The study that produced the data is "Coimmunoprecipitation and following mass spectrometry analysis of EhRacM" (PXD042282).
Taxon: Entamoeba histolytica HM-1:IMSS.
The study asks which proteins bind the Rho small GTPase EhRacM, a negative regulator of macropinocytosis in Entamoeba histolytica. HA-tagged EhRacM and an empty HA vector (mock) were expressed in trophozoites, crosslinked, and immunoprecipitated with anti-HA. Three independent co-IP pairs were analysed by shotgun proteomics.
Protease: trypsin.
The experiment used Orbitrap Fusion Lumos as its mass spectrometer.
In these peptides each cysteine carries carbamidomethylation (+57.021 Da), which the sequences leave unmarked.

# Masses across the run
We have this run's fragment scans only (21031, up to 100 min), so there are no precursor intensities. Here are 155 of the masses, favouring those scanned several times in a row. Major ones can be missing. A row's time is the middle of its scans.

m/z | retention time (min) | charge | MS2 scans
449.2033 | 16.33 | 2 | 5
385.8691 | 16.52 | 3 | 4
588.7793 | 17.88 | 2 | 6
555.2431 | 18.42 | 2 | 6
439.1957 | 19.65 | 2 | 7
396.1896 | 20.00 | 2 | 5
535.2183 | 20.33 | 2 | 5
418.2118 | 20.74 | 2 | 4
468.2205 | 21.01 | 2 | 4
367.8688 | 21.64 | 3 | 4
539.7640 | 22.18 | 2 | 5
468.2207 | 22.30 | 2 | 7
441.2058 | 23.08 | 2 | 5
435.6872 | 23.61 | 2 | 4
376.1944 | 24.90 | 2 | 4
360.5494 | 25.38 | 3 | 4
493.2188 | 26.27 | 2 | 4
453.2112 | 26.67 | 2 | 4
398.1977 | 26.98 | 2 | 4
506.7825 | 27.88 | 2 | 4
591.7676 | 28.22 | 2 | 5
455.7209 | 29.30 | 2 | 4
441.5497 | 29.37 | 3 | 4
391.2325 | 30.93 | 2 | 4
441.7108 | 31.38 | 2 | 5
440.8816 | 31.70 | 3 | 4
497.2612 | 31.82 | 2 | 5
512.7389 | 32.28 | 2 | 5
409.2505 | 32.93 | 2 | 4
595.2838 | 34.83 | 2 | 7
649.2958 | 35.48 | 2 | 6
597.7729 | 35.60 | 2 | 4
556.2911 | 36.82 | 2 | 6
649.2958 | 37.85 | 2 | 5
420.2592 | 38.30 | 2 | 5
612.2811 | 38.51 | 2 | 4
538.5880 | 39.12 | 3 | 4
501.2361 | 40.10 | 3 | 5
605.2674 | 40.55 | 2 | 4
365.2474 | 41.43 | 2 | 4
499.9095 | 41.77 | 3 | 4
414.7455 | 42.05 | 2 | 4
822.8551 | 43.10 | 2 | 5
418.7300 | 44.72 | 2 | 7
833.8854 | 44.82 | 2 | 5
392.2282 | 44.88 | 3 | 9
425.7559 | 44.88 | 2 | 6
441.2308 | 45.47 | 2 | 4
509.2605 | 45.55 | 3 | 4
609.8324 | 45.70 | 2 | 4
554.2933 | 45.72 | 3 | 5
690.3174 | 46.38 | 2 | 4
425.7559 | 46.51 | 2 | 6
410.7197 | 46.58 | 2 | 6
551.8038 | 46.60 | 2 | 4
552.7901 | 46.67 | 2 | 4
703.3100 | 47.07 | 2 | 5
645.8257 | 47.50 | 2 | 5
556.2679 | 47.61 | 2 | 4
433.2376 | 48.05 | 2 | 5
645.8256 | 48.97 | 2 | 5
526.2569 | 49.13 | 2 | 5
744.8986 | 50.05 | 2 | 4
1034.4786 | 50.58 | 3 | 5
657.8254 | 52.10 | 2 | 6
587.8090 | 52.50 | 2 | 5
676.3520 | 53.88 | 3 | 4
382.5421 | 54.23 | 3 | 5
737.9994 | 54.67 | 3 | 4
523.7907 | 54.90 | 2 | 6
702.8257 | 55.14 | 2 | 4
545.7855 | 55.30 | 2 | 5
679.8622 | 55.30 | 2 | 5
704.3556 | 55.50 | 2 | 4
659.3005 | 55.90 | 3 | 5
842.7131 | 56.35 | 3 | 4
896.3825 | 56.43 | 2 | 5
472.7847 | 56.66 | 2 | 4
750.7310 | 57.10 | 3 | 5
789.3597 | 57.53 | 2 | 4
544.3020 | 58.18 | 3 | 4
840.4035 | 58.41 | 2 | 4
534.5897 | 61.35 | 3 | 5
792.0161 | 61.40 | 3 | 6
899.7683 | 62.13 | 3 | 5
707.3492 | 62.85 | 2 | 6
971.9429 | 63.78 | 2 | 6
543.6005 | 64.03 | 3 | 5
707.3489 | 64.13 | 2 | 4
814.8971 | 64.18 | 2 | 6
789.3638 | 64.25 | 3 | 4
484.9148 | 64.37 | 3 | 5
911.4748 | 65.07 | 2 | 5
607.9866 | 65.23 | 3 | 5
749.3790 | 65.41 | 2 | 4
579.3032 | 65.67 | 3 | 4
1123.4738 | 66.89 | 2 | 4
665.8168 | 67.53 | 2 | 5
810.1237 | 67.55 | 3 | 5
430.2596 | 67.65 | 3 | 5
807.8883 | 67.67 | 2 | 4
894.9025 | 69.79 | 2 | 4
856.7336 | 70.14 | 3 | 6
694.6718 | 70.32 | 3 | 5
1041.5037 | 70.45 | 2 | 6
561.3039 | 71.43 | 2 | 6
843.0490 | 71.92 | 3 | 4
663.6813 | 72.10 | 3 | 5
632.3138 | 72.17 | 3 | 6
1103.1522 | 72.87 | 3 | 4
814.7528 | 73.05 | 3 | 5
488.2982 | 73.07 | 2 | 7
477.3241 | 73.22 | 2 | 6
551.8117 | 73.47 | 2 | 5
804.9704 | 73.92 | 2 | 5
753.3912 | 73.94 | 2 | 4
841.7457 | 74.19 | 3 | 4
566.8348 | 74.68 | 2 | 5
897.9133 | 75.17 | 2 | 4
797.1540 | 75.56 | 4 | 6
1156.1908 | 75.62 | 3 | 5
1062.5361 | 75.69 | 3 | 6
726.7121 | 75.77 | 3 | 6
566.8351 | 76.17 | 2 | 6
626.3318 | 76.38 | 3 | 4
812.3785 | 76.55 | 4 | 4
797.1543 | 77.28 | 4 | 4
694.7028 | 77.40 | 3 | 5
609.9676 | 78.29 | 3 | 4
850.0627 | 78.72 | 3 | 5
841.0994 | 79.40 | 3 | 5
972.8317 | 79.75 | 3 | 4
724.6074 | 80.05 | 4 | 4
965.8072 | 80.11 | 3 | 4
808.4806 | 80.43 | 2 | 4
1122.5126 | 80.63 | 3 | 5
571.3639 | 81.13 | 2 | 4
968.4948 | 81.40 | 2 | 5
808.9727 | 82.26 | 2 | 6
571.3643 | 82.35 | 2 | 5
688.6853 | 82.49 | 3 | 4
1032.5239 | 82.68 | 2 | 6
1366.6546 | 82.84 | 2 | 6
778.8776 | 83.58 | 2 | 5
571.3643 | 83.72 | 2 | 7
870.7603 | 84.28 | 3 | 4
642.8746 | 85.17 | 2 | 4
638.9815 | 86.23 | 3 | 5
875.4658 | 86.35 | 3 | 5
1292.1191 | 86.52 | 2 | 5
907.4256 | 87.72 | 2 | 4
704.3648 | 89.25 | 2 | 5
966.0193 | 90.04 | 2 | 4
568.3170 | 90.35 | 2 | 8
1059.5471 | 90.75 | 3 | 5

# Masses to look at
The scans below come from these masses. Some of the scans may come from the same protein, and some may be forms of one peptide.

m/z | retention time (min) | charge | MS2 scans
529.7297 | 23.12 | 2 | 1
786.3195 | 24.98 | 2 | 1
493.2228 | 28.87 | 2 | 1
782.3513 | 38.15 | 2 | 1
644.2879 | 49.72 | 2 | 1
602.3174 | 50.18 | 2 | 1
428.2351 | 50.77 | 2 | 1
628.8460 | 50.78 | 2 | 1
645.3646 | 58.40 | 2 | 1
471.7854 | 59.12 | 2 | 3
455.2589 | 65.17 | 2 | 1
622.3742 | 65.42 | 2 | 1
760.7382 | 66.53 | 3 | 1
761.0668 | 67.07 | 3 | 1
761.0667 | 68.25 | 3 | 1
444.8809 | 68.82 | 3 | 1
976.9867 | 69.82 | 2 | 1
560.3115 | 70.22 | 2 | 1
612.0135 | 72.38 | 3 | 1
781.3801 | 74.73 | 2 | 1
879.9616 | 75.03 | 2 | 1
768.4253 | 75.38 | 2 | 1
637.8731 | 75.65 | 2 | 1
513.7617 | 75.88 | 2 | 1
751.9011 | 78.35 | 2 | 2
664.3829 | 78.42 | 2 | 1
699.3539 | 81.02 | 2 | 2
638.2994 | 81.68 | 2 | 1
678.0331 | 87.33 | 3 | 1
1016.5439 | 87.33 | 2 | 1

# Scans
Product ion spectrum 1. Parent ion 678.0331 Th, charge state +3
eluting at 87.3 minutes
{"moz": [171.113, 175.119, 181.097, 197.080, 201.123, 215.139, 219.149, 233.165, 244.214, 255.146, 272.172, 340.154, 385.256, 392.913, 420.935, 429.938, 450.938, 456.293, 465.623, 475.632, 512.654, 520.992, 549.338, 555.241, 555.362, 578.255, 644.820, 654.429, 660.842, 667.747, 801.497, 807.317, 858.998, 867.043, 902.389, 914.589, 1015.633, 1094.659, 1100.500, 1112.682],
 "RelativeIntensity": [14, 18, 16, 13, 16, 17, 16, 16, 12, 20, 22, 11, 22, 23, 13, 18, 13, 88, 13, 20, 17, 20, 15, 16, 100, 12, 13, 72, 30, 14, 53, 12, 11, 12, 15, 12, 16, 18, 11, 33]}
Assignment: ELDNTSM(+15.99)LPTLFVVALPR
Est. probability: 0.99
Fragment matches: 171.11 int. VA, 175.12 y1, 215.14 a2, 255.15 y2-17, 272.17 y2, 340.15 b3-18, 385.26 y3, 456.29 y4, 555.24 b5-18, 555.36 y5, 654.43 y6, 801.50 y7, 807.32 b7, 902.39 b8-18, 914.59 y8, 1015.63 y9, 1100.50 b10-18, 1112.68 y10

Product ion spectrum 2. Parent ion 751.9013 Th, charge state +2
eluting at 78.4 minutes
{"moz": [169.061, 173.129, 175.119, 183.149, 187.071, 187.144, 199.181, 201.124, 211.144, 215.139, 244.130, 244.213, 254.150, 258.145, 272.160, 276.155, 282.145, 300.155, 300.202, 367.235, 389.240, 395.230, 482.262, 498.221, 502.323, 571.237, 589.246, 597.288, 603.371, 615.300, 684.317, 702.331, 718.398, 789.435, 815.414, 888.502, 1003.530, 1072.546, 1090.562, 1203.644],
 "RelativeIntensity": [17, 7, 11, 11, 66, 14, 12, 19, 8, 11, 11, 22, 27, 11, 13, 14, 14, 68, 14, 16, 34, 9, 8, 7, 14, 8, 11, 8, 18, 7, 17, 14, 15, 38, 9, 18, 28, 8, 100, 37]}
Assignment: EGIISDVADTIIEK
Est. probability: 0.99
Fragment matches: 169.06 b2-18, 173.13 int. IS-28, 187.07 b2, 187.14 int. TI-28, 201.12 int. IS, 215.14 int. TI, 258.15 y2-18, 272.16 a3, 276.16 y2, 282.15 b3-18, 300.16 b3, 389.24 y3, 395.23 b4-18, 482.26 b5-18, 502.32 y4, 597.29 b6-18, 603.37 y5, 615.30 b6, 718.40 y6, 789.44 y7, 888.50 y8, 1003.53 y9, 1072.55 y10-18, 1090.56 y10, 1203.64 y11

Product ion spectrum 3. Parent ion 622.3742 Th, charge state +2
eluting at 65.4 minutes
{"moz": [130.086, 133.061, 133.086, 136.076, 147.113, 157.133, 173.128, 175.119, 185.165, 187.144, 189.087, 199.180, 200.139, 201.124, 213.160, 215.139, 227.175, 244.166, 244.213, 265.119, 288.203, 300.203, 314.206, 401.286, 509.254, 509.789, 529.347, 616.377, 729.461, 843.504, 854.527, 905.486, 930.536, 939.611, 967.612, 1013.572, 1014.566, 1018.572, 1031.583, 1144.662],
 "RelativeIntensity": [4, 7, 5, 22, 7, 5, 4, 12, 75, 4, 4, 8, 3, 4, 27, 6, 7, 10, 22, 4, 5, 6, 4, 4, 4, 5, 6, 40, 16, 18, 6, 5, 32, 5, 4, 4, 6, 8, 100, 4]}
Assignment: VITSNISQILR
Est. probability: 0.99
Fragment matches: 173.13 int. IS-28, 175.12 y1, 185.17 a2, 187.14 int. IT-28, 189.09 int. TS, 199.18 int. IL-28, 201.12 int. IS, 213.16 b2, 215.14 int. IT, 227.18 int. IL, 288.20 y2, 314.21 b3, 401.29 y3, 529.35 y4, 616.38 y5, 729.46 y6, 843.50 y7, 930.54 y8, 1013.57 y9-18, 1014.57 y9-17, 1031.58 y9, 1144.66 y10

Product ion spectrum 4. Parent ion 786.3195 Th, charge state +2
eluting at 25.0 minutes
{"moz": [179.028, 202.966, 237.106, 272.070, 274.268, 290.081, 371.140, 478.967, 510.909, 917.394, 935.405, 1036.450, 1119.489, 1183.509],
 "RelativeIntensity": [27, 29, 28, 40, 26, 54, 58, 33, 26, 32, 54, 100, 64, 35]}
Assignment: ECVM(+15.99)TSNTEEEAR
Est. probability: 0.90
Fragment matches: 272.07 b2-18, 290.08 b2, 371.14 b3-18, 917.39 y8-18, 935.41 y8, 1036.45 y9, 1119.49 y10-64, 1183.51 y10

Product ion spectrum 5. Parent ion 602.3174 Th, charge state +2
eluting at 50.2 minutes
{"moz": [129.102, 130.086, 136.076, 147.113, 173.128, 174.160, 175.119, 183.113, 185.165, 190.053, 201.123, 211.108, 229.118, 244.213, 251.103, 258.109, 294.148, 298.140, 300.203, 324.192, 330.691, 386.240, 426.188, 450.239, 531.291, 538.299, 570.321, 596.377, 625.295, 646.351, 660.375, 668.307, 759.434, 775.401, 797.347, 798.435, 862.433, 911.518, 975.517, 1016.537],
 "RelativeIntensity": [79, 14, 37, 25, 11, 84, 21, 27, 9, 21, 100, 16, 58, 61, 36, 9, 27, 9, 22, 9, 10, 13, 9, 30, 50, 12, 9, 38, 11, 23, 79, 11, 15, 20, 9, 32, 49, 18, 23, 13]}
Assignment: EVISDPIGVM(+15.99)K
Est. probability: 0.99
Fragment matches: 129.10 y1-18, 130.09 y1-17, 147.11 y1, 201.12 a2, 211.11 b2-18, 229.12 b2, 294.15 y2, 324.19 b3-18, 330.69 y6^2, 386.24 y4-64, 450.24 y4, 570.32 prec-64^2, 596.38 y6-64, 660.38 y6, 775.40 y7, 798.44 y8-64, 862.43 y8, 911.52 y9-64, 975.52 y9

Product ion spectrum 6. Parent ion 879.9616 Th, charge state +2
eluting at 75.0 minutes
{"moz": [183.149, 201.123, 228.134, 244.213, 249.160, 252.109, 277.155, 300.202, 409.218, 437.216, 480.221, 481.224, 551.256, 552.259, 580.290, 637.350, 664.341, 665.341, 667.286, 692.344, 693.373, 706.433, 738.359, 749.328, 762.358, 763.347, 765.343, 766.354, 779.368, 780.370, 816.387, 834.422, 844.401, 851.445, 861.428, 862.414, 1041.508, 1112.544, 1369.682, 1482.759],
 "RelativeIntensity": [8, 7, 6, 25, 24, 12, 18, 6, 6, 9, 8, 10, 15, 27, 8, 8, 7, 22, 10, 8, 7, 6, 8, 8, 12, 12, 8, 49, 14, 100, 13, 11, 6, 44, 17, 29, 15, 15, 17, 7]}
Assignment: LYIGSLAYSVTDESLK
Est. probability: 0.90
Fragment matches: 249.16 a2, 277.16 b2, 692.34 y6, 1041.51 y9, 1112.54 y10, 1369.68 y13, 1482.76 y14

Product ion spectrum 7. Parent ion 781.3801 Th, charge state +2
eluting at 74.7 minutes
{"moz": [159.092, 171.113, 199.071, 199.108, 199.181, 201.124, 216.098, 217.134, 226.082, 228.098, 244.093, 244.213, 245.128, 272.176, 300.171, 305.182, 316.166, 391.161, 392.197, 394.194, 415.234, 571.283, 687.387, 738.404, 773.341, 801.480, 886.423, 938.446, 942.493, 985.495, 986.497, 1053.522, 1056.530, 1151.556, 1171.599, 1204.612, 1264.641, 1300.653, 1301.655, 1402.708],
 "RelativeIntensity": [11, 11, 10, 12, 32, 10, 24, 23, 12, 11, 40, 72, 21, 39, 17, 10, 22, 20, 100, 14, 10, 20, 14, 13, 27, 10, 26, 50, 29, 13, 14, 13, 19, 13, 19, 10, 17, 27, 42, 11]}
Assignment: NEFTQGFSYDLLK
Est. probability: 0.90
Fragment matches: 216.10 a2, 226.08 b2-18, 244.09 b2, 391.16 b3, 738.40 y6, 942.49 y8, 1053.52 y9-17, 1171.60 y10, 1300.65 y11-18, 1301.66 y11-18+i

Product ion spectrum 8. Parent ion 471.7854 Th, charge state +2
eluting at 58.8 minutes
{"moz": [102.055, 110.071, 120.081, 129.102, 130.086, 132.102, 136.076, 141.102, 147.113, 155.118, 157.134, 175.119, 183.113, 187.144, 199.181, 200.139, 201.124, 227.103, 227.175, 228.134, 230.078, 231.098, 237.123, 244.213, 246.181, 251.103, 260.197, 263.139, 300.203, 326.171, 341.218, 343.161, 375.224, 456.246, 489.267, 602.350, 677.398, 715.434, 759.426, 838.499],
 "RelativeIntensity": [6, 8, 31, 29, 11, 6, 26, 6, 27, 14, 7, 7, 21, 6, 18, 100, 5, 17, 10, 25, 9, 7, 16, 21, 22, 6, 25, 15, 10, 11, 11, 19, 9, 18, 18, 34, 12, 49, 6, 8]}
Assignment: NLLINDIK
Est. probability: 0.99
Fragment matches: 129.10 y1-18, 130.09 y1-17, 147.11 y1, 199.18 int. LL-28, 200.14 a2, 227.18 int. LL, 228.13 b2, 230.08 int. ND, 260.20 y2, 341.22 b3, 343.16 int. IND, 375.22 y3, 456.25 int. LIND, 489.27 y4, 602.35 y5, 715.43 y6

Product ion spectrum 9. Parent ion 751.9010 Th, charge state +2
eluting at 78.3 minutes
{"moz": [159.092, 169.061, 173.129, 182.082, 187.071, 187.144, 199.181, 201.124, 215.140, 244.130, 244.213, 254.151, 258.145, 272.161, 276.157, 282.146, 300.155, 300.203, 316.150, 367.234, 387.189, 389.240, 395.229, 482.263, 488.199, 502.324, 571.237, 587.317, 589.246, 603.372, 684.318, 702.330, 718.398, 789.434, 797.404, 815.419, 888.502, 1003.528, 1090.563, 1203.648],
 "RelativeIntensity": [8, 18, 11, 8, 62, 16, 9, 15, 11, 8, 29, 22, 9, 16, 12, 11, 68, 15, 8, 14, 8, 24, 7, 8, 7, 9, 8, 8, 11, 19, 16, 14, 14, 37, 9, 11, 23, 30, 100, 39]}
Same precursor as scan 2 and at about the same time. Recurring here: that scan's y4, y5, y6, y7, y8, y9, y10 and y11.
Assignment: EGIISDVADTIIEK
Est. probability: 0.99
Fragment matches: 169.06 b2-18, 173.13 int. IS-28, 187.07 b2, 187.14 int. TI-28, 201.12 int. IS, 215.14 int. TI, 258.15 y2-18, 272.16 a3, 276.16 y2, 282.15 b3-18, 300.16 b3, 316.15 int. ISD, 387.19 int. VADT, 389.24 y3, 395.23 b4-18, 482.26 b5-18, 502.32 y4, 603.37 y5, 718.40 y6, 789.43 y7, 888.50 y8, 1003.53 y9, 1090.56 y10, 1203.65 y11

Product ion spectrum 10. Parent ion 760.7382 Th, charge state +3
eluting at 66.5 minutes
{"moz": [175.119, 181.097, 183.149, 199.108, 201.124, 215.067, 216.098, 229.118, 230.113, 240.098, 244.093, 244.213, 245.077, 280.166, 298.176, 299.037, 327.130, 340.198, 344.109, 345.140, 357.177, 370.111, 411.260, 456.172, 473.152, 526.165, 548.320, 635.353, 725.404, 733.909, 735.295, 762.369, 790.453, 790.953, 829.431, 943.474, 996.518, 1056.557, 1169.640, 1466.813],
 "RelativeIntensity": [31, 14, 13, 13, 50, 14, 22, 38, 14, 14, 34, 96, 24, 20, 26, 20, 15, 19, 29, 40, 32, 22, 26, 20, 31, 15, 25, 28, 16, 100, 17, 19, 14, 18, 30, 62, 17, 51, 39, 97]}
Assignment: VEQTNEIPTVIINGHSPLYR
Est. probability: 0.99
Fragment matches: 175.12 y1, 181.10 int. PT-18, 199.11 int. PT, 201.12 a2, 216.10 int. TN, 229.12 b2, 230.11 int. QT, 244.09 int. NE, 280.17 int. PTV-18, 298.18 int. PTV, 327.13 int. TNE-18, 345.14 int. TNE, 357.18 b3, 411.26 int. IPTV, 548.32 y4, 635.35 y5, 733.91 y13^2, 790.45 y14^2, 790.95 y14^2+i, 829.43 y7, 943.47 y8, 1056.56 y9, 1169.64 y10, 1466.81 y13

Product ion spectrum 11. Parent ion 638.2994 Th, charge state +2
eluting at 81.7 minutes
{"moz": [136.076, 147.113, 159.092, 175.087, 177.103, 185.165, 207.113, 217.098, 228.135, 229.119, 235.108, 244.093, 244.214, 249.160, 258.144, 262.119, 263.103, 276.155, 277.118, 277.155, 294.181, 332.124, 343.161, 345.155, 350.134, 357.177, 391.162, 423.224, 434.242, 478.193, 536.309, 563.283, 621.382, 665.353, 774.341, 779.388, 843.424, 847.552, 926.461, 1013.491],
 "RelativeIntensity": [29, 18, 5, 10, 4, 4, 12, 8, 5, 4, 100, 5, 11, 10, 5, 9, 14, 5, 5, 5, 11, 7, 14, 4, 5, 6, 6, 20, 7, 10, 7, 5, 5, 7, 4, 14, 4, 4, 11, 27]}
Assignment: DFSFNELFEK
Est. probability: 0.99
Fragment matches: 147.11 y1, 235.11 a2, 244.09 int. NE, 258.14 y2-18, 262.12 int. FN, 263.10 b2, 276.16 y2, 277.12 int. FE, 332.12 b3-18, 350.13 b3, 357.18 int. NEL, 391.16 int. FNE, 423.22 y3, 478.19 int. SFNE, 536.31 y4, 665.35 y5, 779.39 y6, 926.46 y7, 1013.49 y8

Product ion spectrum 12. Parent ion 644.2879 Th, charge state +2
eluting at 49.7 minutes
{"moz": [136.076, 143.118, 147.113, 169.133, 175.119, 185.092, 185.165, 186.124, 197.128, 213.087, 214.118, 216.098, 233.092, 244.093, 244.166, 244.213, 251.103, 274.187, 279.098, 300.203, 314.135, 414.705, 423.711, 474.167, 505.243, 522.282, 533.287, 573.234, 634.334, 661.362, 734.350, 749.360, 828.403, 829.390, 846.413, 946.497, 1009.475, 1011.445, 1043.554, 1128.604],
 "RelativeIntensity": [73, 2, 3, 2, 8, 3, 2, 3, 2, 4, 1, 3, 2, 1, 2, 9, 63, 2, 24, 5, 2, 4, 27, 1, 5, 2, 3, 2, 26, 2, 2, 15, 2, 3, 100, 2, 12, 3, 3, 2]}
Assignment: DYYPDTCVVR
Est. probability: 0.99
Fragment matches: 136.08 Imm-Y, 175.12 y1, 185.09 int. PD-28, 213.09 int. PD, 251.10 a2, 274.19 y2, 279.10 b2, 314.14 int. PDT, 414.71 y7-18^2, 423.71 y7^2, 474.17 int. PDTC, 505.24 y8^2, 533.29 y4, 573.23 int. PDTCV, 634.33 y5, 749.36 y6, 828.40 y7-18, 829.39 y7-17, 846.41 y7, 1009.48 y8

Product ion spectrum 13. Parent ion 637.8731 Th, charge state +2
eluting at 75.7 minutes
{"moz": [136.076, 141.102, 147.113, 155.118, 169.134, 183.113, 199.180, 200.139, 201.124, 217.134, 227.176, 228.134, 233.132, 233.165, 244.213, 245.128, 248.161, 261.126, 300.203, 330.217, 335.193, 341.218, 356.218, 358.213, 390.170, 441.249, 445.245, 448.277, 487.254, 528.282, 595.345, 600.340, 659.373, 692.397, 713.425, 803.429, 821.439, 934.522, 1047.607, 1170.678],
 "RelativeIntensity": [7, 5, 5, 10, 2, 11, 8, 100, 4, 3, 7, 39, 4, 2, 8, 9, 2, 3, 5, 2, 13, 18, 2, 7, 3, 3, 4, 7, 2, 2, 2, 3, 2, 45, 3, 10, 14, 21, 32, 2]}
Assignment: NILLEPFISTK
Est. probability: 0.99
Fragment matches: 147.11 y1, 183.11 int. IS-18, 199.18 int. IL-28, 200.14 a2, 201.12 int. IS, 217.13 int. PF-28, 227.18 int. IL, 228.13 b2, 245.13 int. PF, 248.16 y2, 335.19 y3, 341.22 b3, 356.22 int. LLE, 358.21 int. PFI, 445.25 int. PFIS, 448.28 y4, 487.25 int. LEPF, 595.35 y5, 692.40 y6, 803.43 y7-18, 821.44 y7, 934.52 y8, 1047.61 y9

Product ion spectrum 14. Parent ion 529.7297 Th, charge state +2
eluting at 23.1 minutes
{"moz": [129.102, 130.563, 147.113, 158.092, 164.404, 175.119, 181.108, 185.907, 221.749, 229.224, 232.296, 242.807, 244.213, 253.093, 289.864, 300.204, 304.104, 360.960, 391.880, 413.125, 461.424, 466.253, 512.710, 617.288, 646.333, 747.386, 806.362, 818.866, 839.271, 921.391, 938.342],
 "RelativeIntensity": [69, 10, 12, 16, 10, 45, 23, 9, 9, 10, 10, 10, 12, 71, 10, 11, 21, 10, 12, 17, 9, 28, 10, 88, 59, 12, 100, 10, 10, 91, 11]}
Assignment: HDCPLCTR
Est. probability: 0.99
Fragment matches: 158.09 y1-17, 175.12 y1, 253.09 b2, 413.13 b3, 646.33 y5, 806.36 y6, 921.39 y7

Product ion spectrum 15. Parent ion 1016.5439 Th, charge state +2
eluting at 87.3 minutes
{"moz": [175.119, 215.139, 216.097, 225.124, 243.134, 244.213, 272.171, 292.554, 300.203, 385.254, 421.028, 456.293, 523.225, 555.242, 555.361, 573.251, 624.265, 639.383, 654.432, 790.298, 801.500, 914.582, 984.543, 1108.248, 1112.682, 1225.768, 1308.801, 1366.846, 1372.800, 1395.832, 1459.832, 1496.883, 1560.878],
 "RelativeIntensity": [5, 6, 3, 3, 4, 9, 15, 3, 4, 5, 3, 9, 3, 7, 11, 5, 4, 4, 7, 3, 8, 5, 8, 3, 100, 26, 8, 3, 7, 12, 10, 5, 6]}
Same neutral mass as scan 1, in a different charge state and at about the same time. Recurring here: that scan's y2, y3, y4, y5, y6, y7, y8 and y10.
Assignment: ELDNTSM(+15.99)LPTLFVVALPR
Est. probability: 0.99
Fragment matches: 175.12 y1, 215.14 a2, 216.10 int. NT, 225.12 b2-18, 243.13 b2, 272.17 y2, 385.25 y3, 456.29 y4, 555.24 b5-18, 555.36 y5, 573.25 b5, 654.43 y6, 790.30 b7-17, 801.50 y7, 914.58 y8, 984.54 prec-64^2, 1112.68 y10, 1225.77 y11, 1308.80 y12-64, 1372.80 y12, 1395.83 y13-64, 1459.83 y13, 1496.88 y14-64, 1560.88 y14

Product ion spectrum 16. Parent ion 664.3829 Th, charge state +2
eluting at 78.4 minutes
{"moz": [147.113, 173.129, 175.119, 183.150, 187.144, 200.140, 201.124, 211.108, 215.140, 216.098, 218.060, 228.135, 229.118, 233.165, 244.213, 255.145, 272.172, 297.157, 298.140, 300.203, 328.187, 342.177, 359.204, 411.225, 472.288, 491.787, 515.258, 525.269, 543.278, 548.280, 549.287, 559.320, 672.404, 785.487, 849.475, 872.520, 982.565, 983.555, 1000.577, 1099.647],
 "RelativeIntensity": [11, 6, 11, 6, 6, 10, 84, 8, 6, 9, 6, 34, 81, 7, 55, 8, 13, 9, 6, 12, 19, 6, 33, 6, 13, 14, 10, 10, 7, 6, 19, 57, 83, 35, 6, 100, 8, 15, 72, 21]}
Assignment: DIVQSIISISPR
Est. probability: 0.99
Fragment matches: 175.12 y1, 200.14 int. VQ-28, 201.12 a2, 211.11 b2-18, 216.10 int. QS, 228.14 int. VQ, 229.12 b2, 255.15 y2-17, 272.17 y2, 328.19 b3, 342.18 y3-17, 359.20 y3, 472.29 y4, 491.79 y9-18^2, 525.27 b5-18, 543.28 b5, 559.32 y5, 672.40 y6, 785.49 y7, 872.52 y8, 982.57 y9-18, 983.56 y9-17, 1000.58 y9, 1099.65 y10

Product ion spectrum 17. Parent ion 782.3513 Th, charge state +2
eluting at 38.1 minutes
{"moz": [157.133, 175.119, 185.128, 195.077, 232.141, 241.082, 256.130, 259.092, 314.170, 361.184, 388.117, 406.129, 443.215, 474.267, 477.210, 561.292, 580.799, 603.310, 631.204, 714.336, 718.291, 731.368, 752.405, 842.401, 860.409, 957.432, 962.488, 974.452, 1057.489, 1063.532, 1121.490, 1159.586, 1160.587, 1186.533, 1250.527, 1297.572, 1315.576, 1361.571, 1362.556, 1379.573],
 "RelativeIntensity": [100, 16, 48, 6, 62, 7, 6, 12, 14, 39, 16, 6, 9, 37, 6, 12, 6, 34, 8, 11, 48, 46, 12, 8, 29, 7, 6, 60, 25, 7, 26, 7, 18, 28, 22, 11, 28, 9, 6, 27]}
Assignment: AIEEM(+15.99)NEQELEGR
Est. probability: 0.99
Fragment matches: 157.13 a2, 175.12 y1, 185.13 b2, 232.14 y2, 241.08 int. EE-18, 259.09 int. EE, 314.17 b3, 361.18 y3, 388.12 int. EEM(+15.99)-18, 406.13 int. EEM(+15.99), 443.22 b4, 474.27 y4, 603.31 y5, 714.34 y6-17, 731.37 y6, 842.40 y7-18, 860.41 y7, 957.43 y8-17, 974.45 y8, 1057.49 y9-64, 1121.49 y9, 1186.53 y10-64, 1250.53 y10, 1315.58 y11-64, 1361.57 y11-18, 1362.56 y11-17, 1379.57 y11

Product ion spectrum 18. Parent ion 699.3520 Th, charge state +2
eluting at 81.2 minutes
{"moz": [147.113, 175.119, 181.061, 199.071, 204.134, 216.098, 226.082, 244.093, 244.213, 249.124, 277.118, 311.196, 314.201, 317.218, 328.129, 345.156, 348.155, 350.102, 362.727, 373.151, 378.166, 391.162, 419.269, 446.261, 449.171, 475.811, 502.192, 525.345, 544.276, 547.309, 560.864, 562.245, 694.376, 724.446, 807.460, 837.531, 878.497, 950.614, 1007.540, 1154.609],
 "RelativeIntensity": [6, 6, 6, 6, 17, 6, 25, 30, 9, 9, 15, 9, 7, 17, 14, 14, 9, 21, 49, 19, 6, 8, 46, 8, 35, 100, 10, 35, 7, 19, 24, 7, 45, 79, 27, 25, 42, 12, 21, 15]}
Assignment: ENFEAIFTELGK
Est. probability: 0.99
Fragment matches: 147.11 y1, 204.13 y2, 216.10 a2, 226.08 b2-18, 244.09 b2, 317.22 y3, 348.16 int. FEA, 373.15 b3-18, 378.17 int. FTE, 391.16 b3, 446.26 y4, 502.19 b4-18, 547.31 y5, 694.38 y6, 807.46 y7, 878.50 y8, 1007.54 y9, 1154.61 y10

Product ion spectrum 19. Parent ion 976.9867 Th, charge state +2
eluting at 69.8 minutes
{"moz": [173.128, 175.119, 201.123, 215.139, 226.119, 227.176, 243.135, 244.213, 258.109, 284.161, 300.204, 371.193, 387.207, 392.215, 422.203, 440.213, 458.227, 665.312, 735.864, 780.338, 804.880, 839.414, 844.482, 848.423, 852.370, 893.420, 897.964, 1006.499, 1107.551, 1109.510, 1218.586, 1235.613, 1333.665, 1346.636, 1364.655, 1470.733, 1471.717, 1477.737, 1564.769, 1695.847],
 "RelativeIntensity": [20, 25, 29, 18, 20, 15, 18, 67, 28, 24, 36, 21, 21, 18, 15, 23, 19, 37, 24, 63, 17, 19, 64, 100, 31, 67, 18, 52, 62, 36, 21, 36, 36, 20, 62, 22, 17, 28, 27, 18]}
Assignment: LSTSSLEQTLLDSDASSAK
Est. probability: 0.99
Fragment matches: 173.13 a2, 201.12 b2, 215.14 int. TL, 227.18 int. LL, 243.14 int. LE, 258.11 int. EQ, 284.16 b3-18, 371.19 b4-18, 392.22 y4, 458.23 b5-18, 665.31 y7, 780.34 y8, 893.42 y9, 1006.50 y10, 1107.55 y11, 1218.59 y12-17, 1235.61 y12, 1346.64 y13-18, 1364.66 y13, 1477.74 y14, 1564.77 y15

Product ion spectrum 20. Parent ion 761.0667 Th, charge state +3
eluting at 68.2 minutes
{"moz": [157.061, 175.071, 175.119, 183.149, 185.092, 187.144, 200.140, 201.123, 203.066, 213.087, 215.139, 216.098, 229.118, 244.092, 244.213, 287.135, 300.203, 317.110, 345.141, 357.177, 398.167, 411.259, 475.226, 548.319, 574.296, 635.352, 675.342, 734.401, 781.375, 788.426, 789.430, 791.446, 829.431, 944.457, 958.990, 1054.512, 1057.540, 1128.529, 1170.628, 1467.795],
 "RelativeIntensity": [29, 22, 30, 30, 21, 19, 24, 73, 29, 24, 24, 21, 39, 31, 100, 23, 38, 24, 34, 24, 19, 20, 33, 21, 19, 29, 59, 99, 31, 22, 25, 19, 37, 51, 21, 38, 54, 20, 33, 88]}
Relative to scan 10, this peptide measures about 0.99 Da heavier. The peaks in common include that scan's b2, b3, y1, y4, y5 and y7. Shifted by that mass, divided by the ion's charge: that scan's y8 to 944.46, y9 to 1057.54, y10 to 1170.63, y13 to 1467.80, y13^2 to 734.40.
Assignment: VEQTNEIPTVIIN(+0.98)GHSPLYR
Est. probability: 0.99
Fragment matches: 175.12 y1, 185.09 int. SP, 201.12 a2, 216.10 int. TN, 229.12 b2, 244.09 int. NE, 345.14 int. TNE, 357.18 b3, 411.26 int. IPTV, 548.32 y4, 635.35 y5, 734.40 y13^2, 829.43 y7, 944.46 y8, 1057.54 y9, 1170.63 y10, 1467.80 y13

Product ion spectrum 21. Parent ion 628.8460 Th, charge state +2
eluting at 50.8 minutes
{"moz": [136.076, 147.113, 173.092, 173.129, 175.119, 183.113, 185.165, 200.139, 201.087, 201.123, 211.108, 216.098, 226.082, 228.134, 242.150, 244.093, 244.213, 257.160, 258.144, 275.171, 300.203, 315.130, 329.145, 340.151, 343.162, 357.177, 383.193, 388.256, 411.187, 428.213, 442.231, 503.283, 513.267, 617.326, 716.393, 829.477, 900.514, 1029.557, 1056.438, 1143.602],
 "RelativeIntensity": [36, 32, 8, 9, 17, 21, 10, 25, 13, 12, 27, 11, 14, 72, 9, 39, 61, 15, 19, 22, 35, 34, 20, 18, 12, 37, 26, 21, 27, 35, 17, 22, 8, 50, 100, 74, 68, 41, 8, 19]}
Assignment: INEAIVNDIQK
Est. probability: 0.99
Fragment matches: 147.11 y1, 173.09 int. EA-28, 200.14 a2, 201.09 int. EA, 211.11 b2-17, 216.10 int. NE-28, 226.08 int. NE-18, 228.13 b2, 242.15 int. IQ, 244.09 int. NE, 257.16 y2-18, 258.14 y2-17, 275.17 y2, 315.13 int. NEA, 329.15 int. VND, 340.15 b3-17, 343.16 int. NDI, 357.18 b3, 388.26 y3, 411.19 b4-17, 428.21 b4, 442.23 int. IVND, 503.28 y4, 617.33 y5, 716.39 y6, 829.48 y7, 900.51 y8, 1029.56 y9, 1143.60 y10

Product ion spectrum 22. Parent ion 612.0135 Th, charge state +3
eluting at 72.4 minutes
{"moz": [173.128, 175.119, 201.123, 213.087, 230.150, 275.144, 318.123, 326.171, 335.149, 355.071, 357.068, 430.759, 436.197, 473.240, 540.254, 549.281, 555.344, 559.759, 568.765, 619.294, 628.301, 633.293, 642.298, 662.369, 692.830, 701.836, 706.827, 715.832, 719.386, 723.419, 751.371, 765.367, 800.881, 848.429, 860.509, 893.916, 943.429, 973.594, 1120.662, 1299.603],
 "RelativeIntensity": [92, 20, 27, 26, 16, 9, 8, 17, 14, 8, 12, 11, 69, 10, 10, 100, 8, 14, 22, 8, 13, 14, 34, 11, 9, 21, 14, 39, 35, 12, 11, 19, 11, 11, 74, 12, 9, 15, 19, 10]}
Assignment: SITSPDIFLPIHQPIR
Est. probability: 0.90
Fragment matches: 173.13 a2, 175.12 y1, 201.12 b2, 326.17 int. PDI, 430.76 y7^2, 473.24 int. PDIF, 723.42 y12^2, 860.51 y7, 973.59 y8, 1120.66 y9
Apparently also in the isolation window: EETKPEDIHGFFVAEGILTCR/4 at m/z 612.80, with 335.15 y2, 436.20 y3, 549.28 y4, 662.37 y5, 719.39 y6, 848.43 y7

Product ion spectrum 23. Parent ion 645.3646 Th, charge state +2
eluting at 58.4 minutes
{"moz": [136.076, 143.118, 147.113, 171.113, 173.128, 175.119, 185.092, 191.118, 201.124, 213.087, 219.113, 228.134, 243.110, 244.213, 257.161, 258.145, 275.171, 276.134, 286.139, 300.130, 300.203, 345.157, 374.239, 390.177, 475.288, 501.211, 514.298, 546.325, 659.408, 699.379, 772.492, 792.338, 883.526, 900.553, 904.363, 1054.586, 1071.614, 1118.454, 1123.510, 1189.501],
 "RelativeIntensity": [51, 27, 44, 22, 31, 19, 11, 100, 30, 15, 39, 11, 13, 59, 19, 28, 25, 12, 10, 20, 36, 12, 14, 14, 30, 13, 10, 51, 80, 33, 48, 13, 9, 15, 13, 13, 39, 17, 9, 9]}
Assignment: AFGNQIIATVQK
Est. probability: 0.99
Fragment matches: 147.11 y1, 173.13 int. TV-28, 191.12 a2, 201.12 int. TV, 219.11 b2, 228.13 int. VQ, 243.11 int. NQ, 257.16 y2-18, 258.15 y2-17, 275.17 y2, 276.13 b3, 300.13 int. GNQ, 374.24 y3, 390.18 b4, 475.29 y4, 501.21 b5-17, 546.33 y5, 659.41 y6, 772.49 y7, 883.53 y8-17, 900.55 y8, 1054.59 y10-17, 1071.61 y10

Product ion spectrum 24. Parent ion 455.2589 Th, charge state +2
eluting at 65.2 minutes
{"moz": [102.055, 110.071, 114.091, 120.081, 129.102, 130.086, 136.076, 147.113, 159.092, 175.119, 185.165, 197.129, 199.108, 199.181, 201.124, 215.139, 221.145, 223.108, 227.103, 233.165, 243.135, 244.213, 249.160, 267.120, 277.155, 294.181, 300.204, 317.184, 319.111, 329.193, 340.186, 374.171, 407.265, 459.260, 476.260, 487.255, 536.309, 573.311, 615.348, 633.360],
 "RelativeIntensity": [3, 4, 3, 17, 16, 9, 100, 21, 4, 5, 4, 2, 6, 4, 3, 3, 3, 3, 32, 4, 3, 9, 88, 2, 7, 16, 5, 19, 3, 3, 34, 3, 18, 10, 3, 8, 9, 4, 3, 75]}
Assignment: YIPELFK
Est. probability: 0.90
Fragment matches: 102.06 Imm-E, 120.08 Imm-F, 129.10 y1-18, 130.09 y1-17, 136.08 Imm-Y, 147.11 y1, 199.11 int. PE-28, 215.14 int. EL-28, 227.10 int. PE, 243.14 int. EL, 249.16 a2, 277.16 b2, 294.18 y2, 317.18 y5^2, 340.19 int. IPE, 407.27 y3, 487.26 int. PELF, 536.31 y4, 615.35 y5-18, 633.36 y5

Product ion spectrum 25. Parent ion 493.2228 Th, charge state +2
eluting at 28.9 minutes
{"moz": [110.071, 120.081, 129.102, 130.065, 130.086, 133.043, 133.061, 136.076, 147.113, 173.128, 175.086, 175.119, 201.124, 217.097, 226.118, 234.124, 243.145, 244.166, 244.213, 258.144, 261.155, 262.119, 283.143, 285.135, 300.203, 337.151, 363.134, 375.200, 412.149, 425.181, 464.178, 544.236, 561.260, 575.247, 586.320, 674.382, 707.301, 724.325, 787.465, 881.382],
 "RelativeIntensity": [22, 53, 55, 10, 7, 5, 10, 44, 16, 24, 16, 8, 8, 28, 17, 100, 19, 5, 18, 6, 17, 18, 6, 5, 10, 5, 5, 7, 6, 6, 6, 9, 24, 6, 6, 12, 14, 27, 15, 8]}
Assignment: NFYGENKN
Est. probability: 0.75
Fragment matches: 120.08 Imm-F, 133.06 y1, 136.08 Imm-Y, 234.12 a2, 243.15 y2-18, 261.16 y2, 262.12 b2, 375.20 y3, 425.18 b3, 464.18 int. YGEN, 544.24 y5-17, 561.26 y5, 707.30 y6-17, 724.33 y6

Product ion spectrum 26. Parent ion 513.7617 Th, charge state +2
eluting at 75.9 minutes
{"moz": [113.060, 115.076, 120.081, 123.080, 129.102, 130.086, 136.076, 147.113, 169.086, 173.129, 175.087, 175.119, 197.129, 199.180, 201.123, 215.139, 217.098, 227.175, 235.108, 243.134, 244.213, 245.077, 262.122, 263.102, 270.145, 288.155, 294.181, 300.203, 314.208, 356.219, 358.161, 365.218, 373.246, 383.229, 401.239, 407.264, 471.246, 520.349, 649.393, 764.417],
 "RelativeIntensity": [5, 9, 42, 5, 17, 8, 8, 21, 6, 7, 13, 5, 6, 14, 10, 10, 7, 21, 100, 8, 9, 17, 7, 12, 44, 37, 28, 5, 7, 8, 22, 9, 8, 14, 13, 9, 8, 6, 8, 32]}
Assignment: DFDELLFK
Est. probability: 0.99
Fragment matches: 120.08 Imm-F, 129.10 y1-18, 130.09 y1-17, 147.11 y1, 199.18 int. LL-28, 215.14 int. EL-28, 227.18 int. LL, 235.11 a2, 243.13 int. EL, 245.08 int. DE, 263.10 b2, 294.18 y2, 356.22 int. ELL, 358.16 int. DEL, 407.26 y3, 471.25 int. DELL, 520.35 y4, 649.39 y5, 764.42 y6

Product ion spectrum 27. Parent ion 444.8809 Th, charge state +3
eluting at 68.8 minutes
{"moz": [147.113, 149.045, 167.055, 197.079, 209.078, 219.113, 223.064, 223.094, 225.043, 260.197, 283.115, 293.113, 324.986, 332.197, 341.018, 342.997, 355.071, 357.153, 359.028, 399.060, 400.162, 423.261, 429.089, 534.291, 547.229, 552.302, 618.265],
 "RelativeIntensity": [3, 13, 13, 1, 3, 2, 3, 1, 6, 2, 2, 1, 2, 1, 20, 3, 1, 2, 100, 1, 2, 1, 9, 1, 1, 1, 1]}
Assignment: DFHFAYEYLK
Est. probability: 0.90
Fragment matches: 147.11 y1, 260.20 y2, 400.16 b3, 423.26 y3, 534.29 y4-18, 547.23 b4, 552.30 y4, 618.27 b5

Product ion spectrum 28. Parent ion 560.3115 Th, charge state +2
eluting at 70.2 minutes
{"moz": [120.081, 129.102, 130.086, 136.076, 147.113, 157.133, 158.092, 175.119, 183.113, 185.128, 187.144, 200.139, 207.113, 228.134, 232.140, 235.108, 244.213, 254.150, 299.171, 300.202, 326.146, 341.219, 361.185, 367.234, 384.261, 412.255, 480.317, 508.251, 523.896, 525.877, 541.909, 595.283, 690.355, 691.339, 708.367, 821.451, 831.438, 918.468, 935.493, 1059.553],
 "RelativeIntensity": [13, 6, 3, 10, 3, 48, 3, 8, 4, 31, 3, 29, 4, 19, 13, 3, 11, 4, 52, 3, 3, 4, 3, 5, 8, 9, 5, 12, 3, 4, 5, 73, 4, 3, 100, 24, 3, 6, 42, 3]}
Assignment: ALNILSFEGR
Est. probability: 0.99
Fragment matches: 120.08 Imm-F, 157.13 a2, 158.09 y1-17, 175.12 y1, 185.13 b2, 200.14 int. LN-28, 207.11 int. SF-28, 228.13 int. LN, 232.14 y2, 235.11 int. SF, 299.17 b3, 341.22 int. LNI, 361.19 y3, 384.26 a4, 412.26 b4, 508.25 y4, 595.28 y5, 690.36 y6-18, 691.34 y6-17, 708.37 y6, 821.45 y7, 918.47 y8-17, 935.49 y8

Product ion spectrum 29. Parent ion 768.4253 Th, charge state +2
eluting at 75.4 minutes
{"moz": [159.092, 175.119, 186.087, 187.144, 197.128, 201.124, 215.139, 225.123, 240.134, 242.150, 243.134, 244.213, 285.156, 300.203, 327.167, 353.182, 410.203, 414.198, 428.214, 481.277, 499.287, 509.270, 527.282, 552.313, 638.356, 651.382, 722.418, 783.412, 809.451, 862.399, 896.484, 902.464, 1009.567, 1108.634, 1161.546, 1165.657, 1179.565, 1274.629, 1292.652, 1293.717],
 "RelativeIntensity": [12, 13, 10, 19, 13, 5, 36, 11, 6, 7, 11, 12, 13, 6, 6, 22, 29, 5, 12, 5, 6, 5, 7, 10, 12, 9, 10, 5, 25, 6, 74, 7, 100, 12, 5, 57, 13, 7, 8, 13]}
Assignment: EIQGVLSSAVTYLR
Est. probability: 0.99
Fragment matches: 175.12 y1, 186.09 int. QG, 201.12 int. LS, 215.14 a2, 225.12 b2-18, 242.15 int. IQ, 243.13 b2, 285.16 int. QGV, 353.18 b3-18, 410.20 b4-18, 428.21 b4, 499.29 a5, 509.27 b5-18, 527.28 b5, 552.31 y4, 638.36 y12-18^2, 651.38 y5, 722.42 y6, 809.45 y7, 896.48 y8, 1009.57 y9, 1108.63 y10, 1165.66 y11, 1293.72 y12

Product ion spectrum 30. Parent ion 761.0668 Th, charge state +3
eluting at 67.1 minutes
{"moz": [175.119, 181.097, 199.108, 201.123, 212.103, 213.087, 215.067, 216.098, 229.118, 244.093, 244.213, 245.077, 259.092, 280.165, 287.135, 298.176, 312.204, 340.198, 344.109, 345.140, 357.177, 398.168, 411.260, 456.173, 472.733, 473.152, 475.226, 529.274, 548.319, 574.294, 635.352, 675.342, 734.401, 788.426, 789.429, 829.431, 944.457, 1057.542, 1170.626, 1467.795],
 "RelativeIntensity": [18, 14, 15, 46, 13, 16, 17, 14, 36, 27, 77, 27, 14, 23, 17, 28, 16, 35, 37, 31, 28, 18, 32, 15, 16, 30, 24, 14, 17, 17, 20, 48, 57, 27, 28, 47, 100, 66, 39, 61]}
The same precursor as scan 20. Shared peaks include that scan's y4, y5, y7, y8, y9, y10, y13 and y13^2.
Assignment: VEQTNEIPTVIIN(+0.98)GHSPLYR
Est. probability: 0.99
Fragment matches: 175.12 y1, 181.10 int. PT-18, 199.11 int. PT, 201.12 a2, 216.10 int. TN, 229.12 b2, 244.09 int. NE, 280.17 int. PTV-18, 298.18 int. PTV, 345.14 int. TNE, 357.18 b3, 411.26 int. IPTV, 472.73 y8^2, 529.27 y9^2, 548.32 y4, 635.35 y5, 734.40 y13^2, 829.43 y7, 944.46 y8, 1057.54 y9, 1170.63 y10, 1467.80 y13

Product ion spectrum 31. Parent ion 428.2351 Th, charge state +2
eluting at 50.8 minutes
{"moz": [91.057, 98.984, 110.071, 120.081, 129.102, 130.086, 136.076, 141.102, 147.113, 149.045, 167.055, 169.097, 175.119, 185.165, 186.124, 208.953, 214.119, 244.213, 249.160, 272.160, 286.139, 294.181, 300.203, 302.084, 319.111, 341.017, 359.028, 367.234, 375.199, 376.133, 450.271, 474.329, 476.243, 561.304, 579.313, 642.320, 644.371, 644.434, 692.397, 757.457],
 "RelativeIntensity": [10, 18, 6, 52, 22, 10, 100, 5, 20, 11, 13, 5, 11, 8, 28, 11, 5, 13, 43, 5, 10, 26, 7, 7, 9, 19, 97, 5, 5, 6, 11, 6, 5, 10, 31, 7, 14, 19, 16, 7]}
Assignment: YIEGVFK
Est. probability: 0.95
Fragment matches: 120.08 Imm-F, 129.10 y1-18, 130.09 y1-17, 136.08 Imm-Y, 147.11 y1, 249.16 a2, 286.14 int. EGV, 294.18 y2, 450.27 y4, 561.30 y5-18, 579.31 y5, 692.40 y6

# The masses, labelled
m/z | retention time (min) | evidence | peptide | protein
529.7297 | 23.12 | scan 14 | HDCPLCTR | E3 ubiquitin-protein ligase listerin (C4M9T6)
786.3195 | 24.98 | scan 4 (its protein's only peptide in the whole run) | ECVM(+15.99)TSNTEEEAR | Acid sphingomyelinase-like phosphodiesterase, putative (C4M0T9) (rests on one peptide)
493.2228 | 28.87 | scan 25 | NFYGENKN (uncertain) | E3 ubiquitin-protein ligase listerin (C4M9T6), if the peptide is right
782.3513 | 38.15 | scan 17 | AIEEM(+15.99)NEQELEGR | RNA recognition motif domain containing protein (C4M0S0)
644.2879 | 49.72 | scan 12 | DYYPDTCVVR | Uncharacterized protein (C4M9J1)
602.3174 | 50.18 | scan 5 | EVISDPIGVM(+15.99)K | Sulfotransferase (C4MA42)
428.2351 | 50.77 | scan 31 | YIEGVFK | E3 ubiquitin-protein ligase listerin (C4M9T6)
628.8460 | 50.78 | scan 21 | INEAIVNDIQK | Sulfotransferase (C4MA42)
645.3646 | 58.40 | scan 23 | AFGNQIIATVQK | Sulfotransferase (C4MA42)
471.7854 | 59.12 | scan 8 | NLLINDIK | E3 ubiquitin-protein ligase listerin (C4M9T6)
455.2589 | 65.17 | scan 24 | YIPELFK | E3 ubiquitin-protein ligase listerin (C4M9T6)
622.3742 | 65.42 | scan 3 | VITSNISQILR | E3 ubiquitin-protein ligase listerin (C4M9T6)
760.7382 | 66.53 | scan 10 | VEQTNEIPTVIINGHSPLYR | Uncharacterized protein (C4M9J1)
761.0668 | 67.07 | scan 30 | VEQTNEIPTVIIN(+0.98)GHSPLYR | Uncharacterized protein (C4M9J1)
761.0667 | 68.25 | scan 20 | VEQTNEIPTVIIN(+0.98)GHSPLYR | Uncharacterized protein (C4M9J1)
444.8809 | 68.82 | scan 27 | DFHFAYEYLK | Sulfotransferase (C4MA42)
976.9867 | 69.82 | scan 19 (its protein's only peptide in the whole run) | LSTSSLEQTLLDSDASSAK | Trafficking protein particle complex subunit 13 C-terminal domain-containing protein (C4M823) (rests on one peptide)
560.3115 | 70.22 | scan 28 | ALNILSFEGR | E3 ubiquitin-protein ligase listerin (C4M9T6)
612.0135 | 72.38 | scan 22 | SITSPDIFLPIHQPIR | E3 ubiquitin-protein ligase listerin (C4M9T6)
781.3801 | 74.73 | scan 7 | NEFTQGFSYDLLK | E3 ubiquitin-protein ligase listerin (C4M9T6)
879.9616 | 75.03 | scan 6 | LYIGSLAYSVTDESLK | RNA recognition motif domain containing protein (C4M0S0)
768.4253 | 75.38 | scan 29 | EIQGVLSSAVTYLR | E3 ubiquitin-protein ligase listerin (C4M9T6)
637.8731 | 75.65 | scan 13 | NILLEPFISTK | E3 ubiquitin-protein ligase listerin (C4M9T6)
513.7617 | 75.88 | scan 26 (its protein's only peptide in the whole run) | DFDELLFK | Oligo-1,6-glucosidase, putative (C4LXE7) (rests on one peptide)
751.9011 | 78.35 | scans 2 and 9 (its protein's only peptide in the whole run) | EGIISDVADTIIEK | Sec1 family domain containing protein (B1N319) (rests on one peptide)
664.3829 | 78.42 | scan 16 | DIVQSIISISPR | E3 ubiquitin-protein ligase listerin (C4M9T6)
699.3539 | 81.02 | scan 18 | ENFEAIFTELGK | Sulfotransferase (C4MA42)
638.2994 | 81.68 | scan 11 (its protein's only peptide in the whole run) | DFSFNELFEK | Selenoprotein F/M domain-containing protein (C4LV34) (rests on one peptide)
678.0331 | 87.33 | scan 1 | ELDNTSM(+15.99)LPTLFVVALPR | Sulfotransferase (C4MA42)
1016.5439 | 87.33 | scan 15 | ELDNTSM(+15.99)LPTLFVVALPR | Sulfotransferase (C4MA42)

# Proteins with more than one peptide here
- Scans 1, 5, 15, 18, 21, 23 and 27: 6 peptides of Sulfotransferase (EHI_166030, C4MA42). These scans cover residues 25-36, 114-131, 170-181, 232-241, 363-373 and 391-401 of its 441 residues.
- Scans 3, 7, 8, 13, 14, 16, 22, 24, 28, 29 and 31: 11 peptides of E3 ubiquitin-protein ligase listerin (EHI_190430, C4M9T6). These scans cover residues 37-47, 123-132, 135-145, 299-305, 374-387, 411-423, 575-586, 634-649, 697-704, 1038-1044 and 1392-1399 of its 1407 residues. Scan 25 may belong here too.
- Scans 6 and 17: 2 peptides of RNA recognition motif domain containing protein (EHI_010060, C4M0S0). These scans cover residues 4-19 and 59-71 of its 136 residues.
- Scans 10, 12, 20 and 30: 2 peptides of Uncharacterized protein (EHI_011550, C4M9J1). These scans cover residues 552-581 of its 615 residues.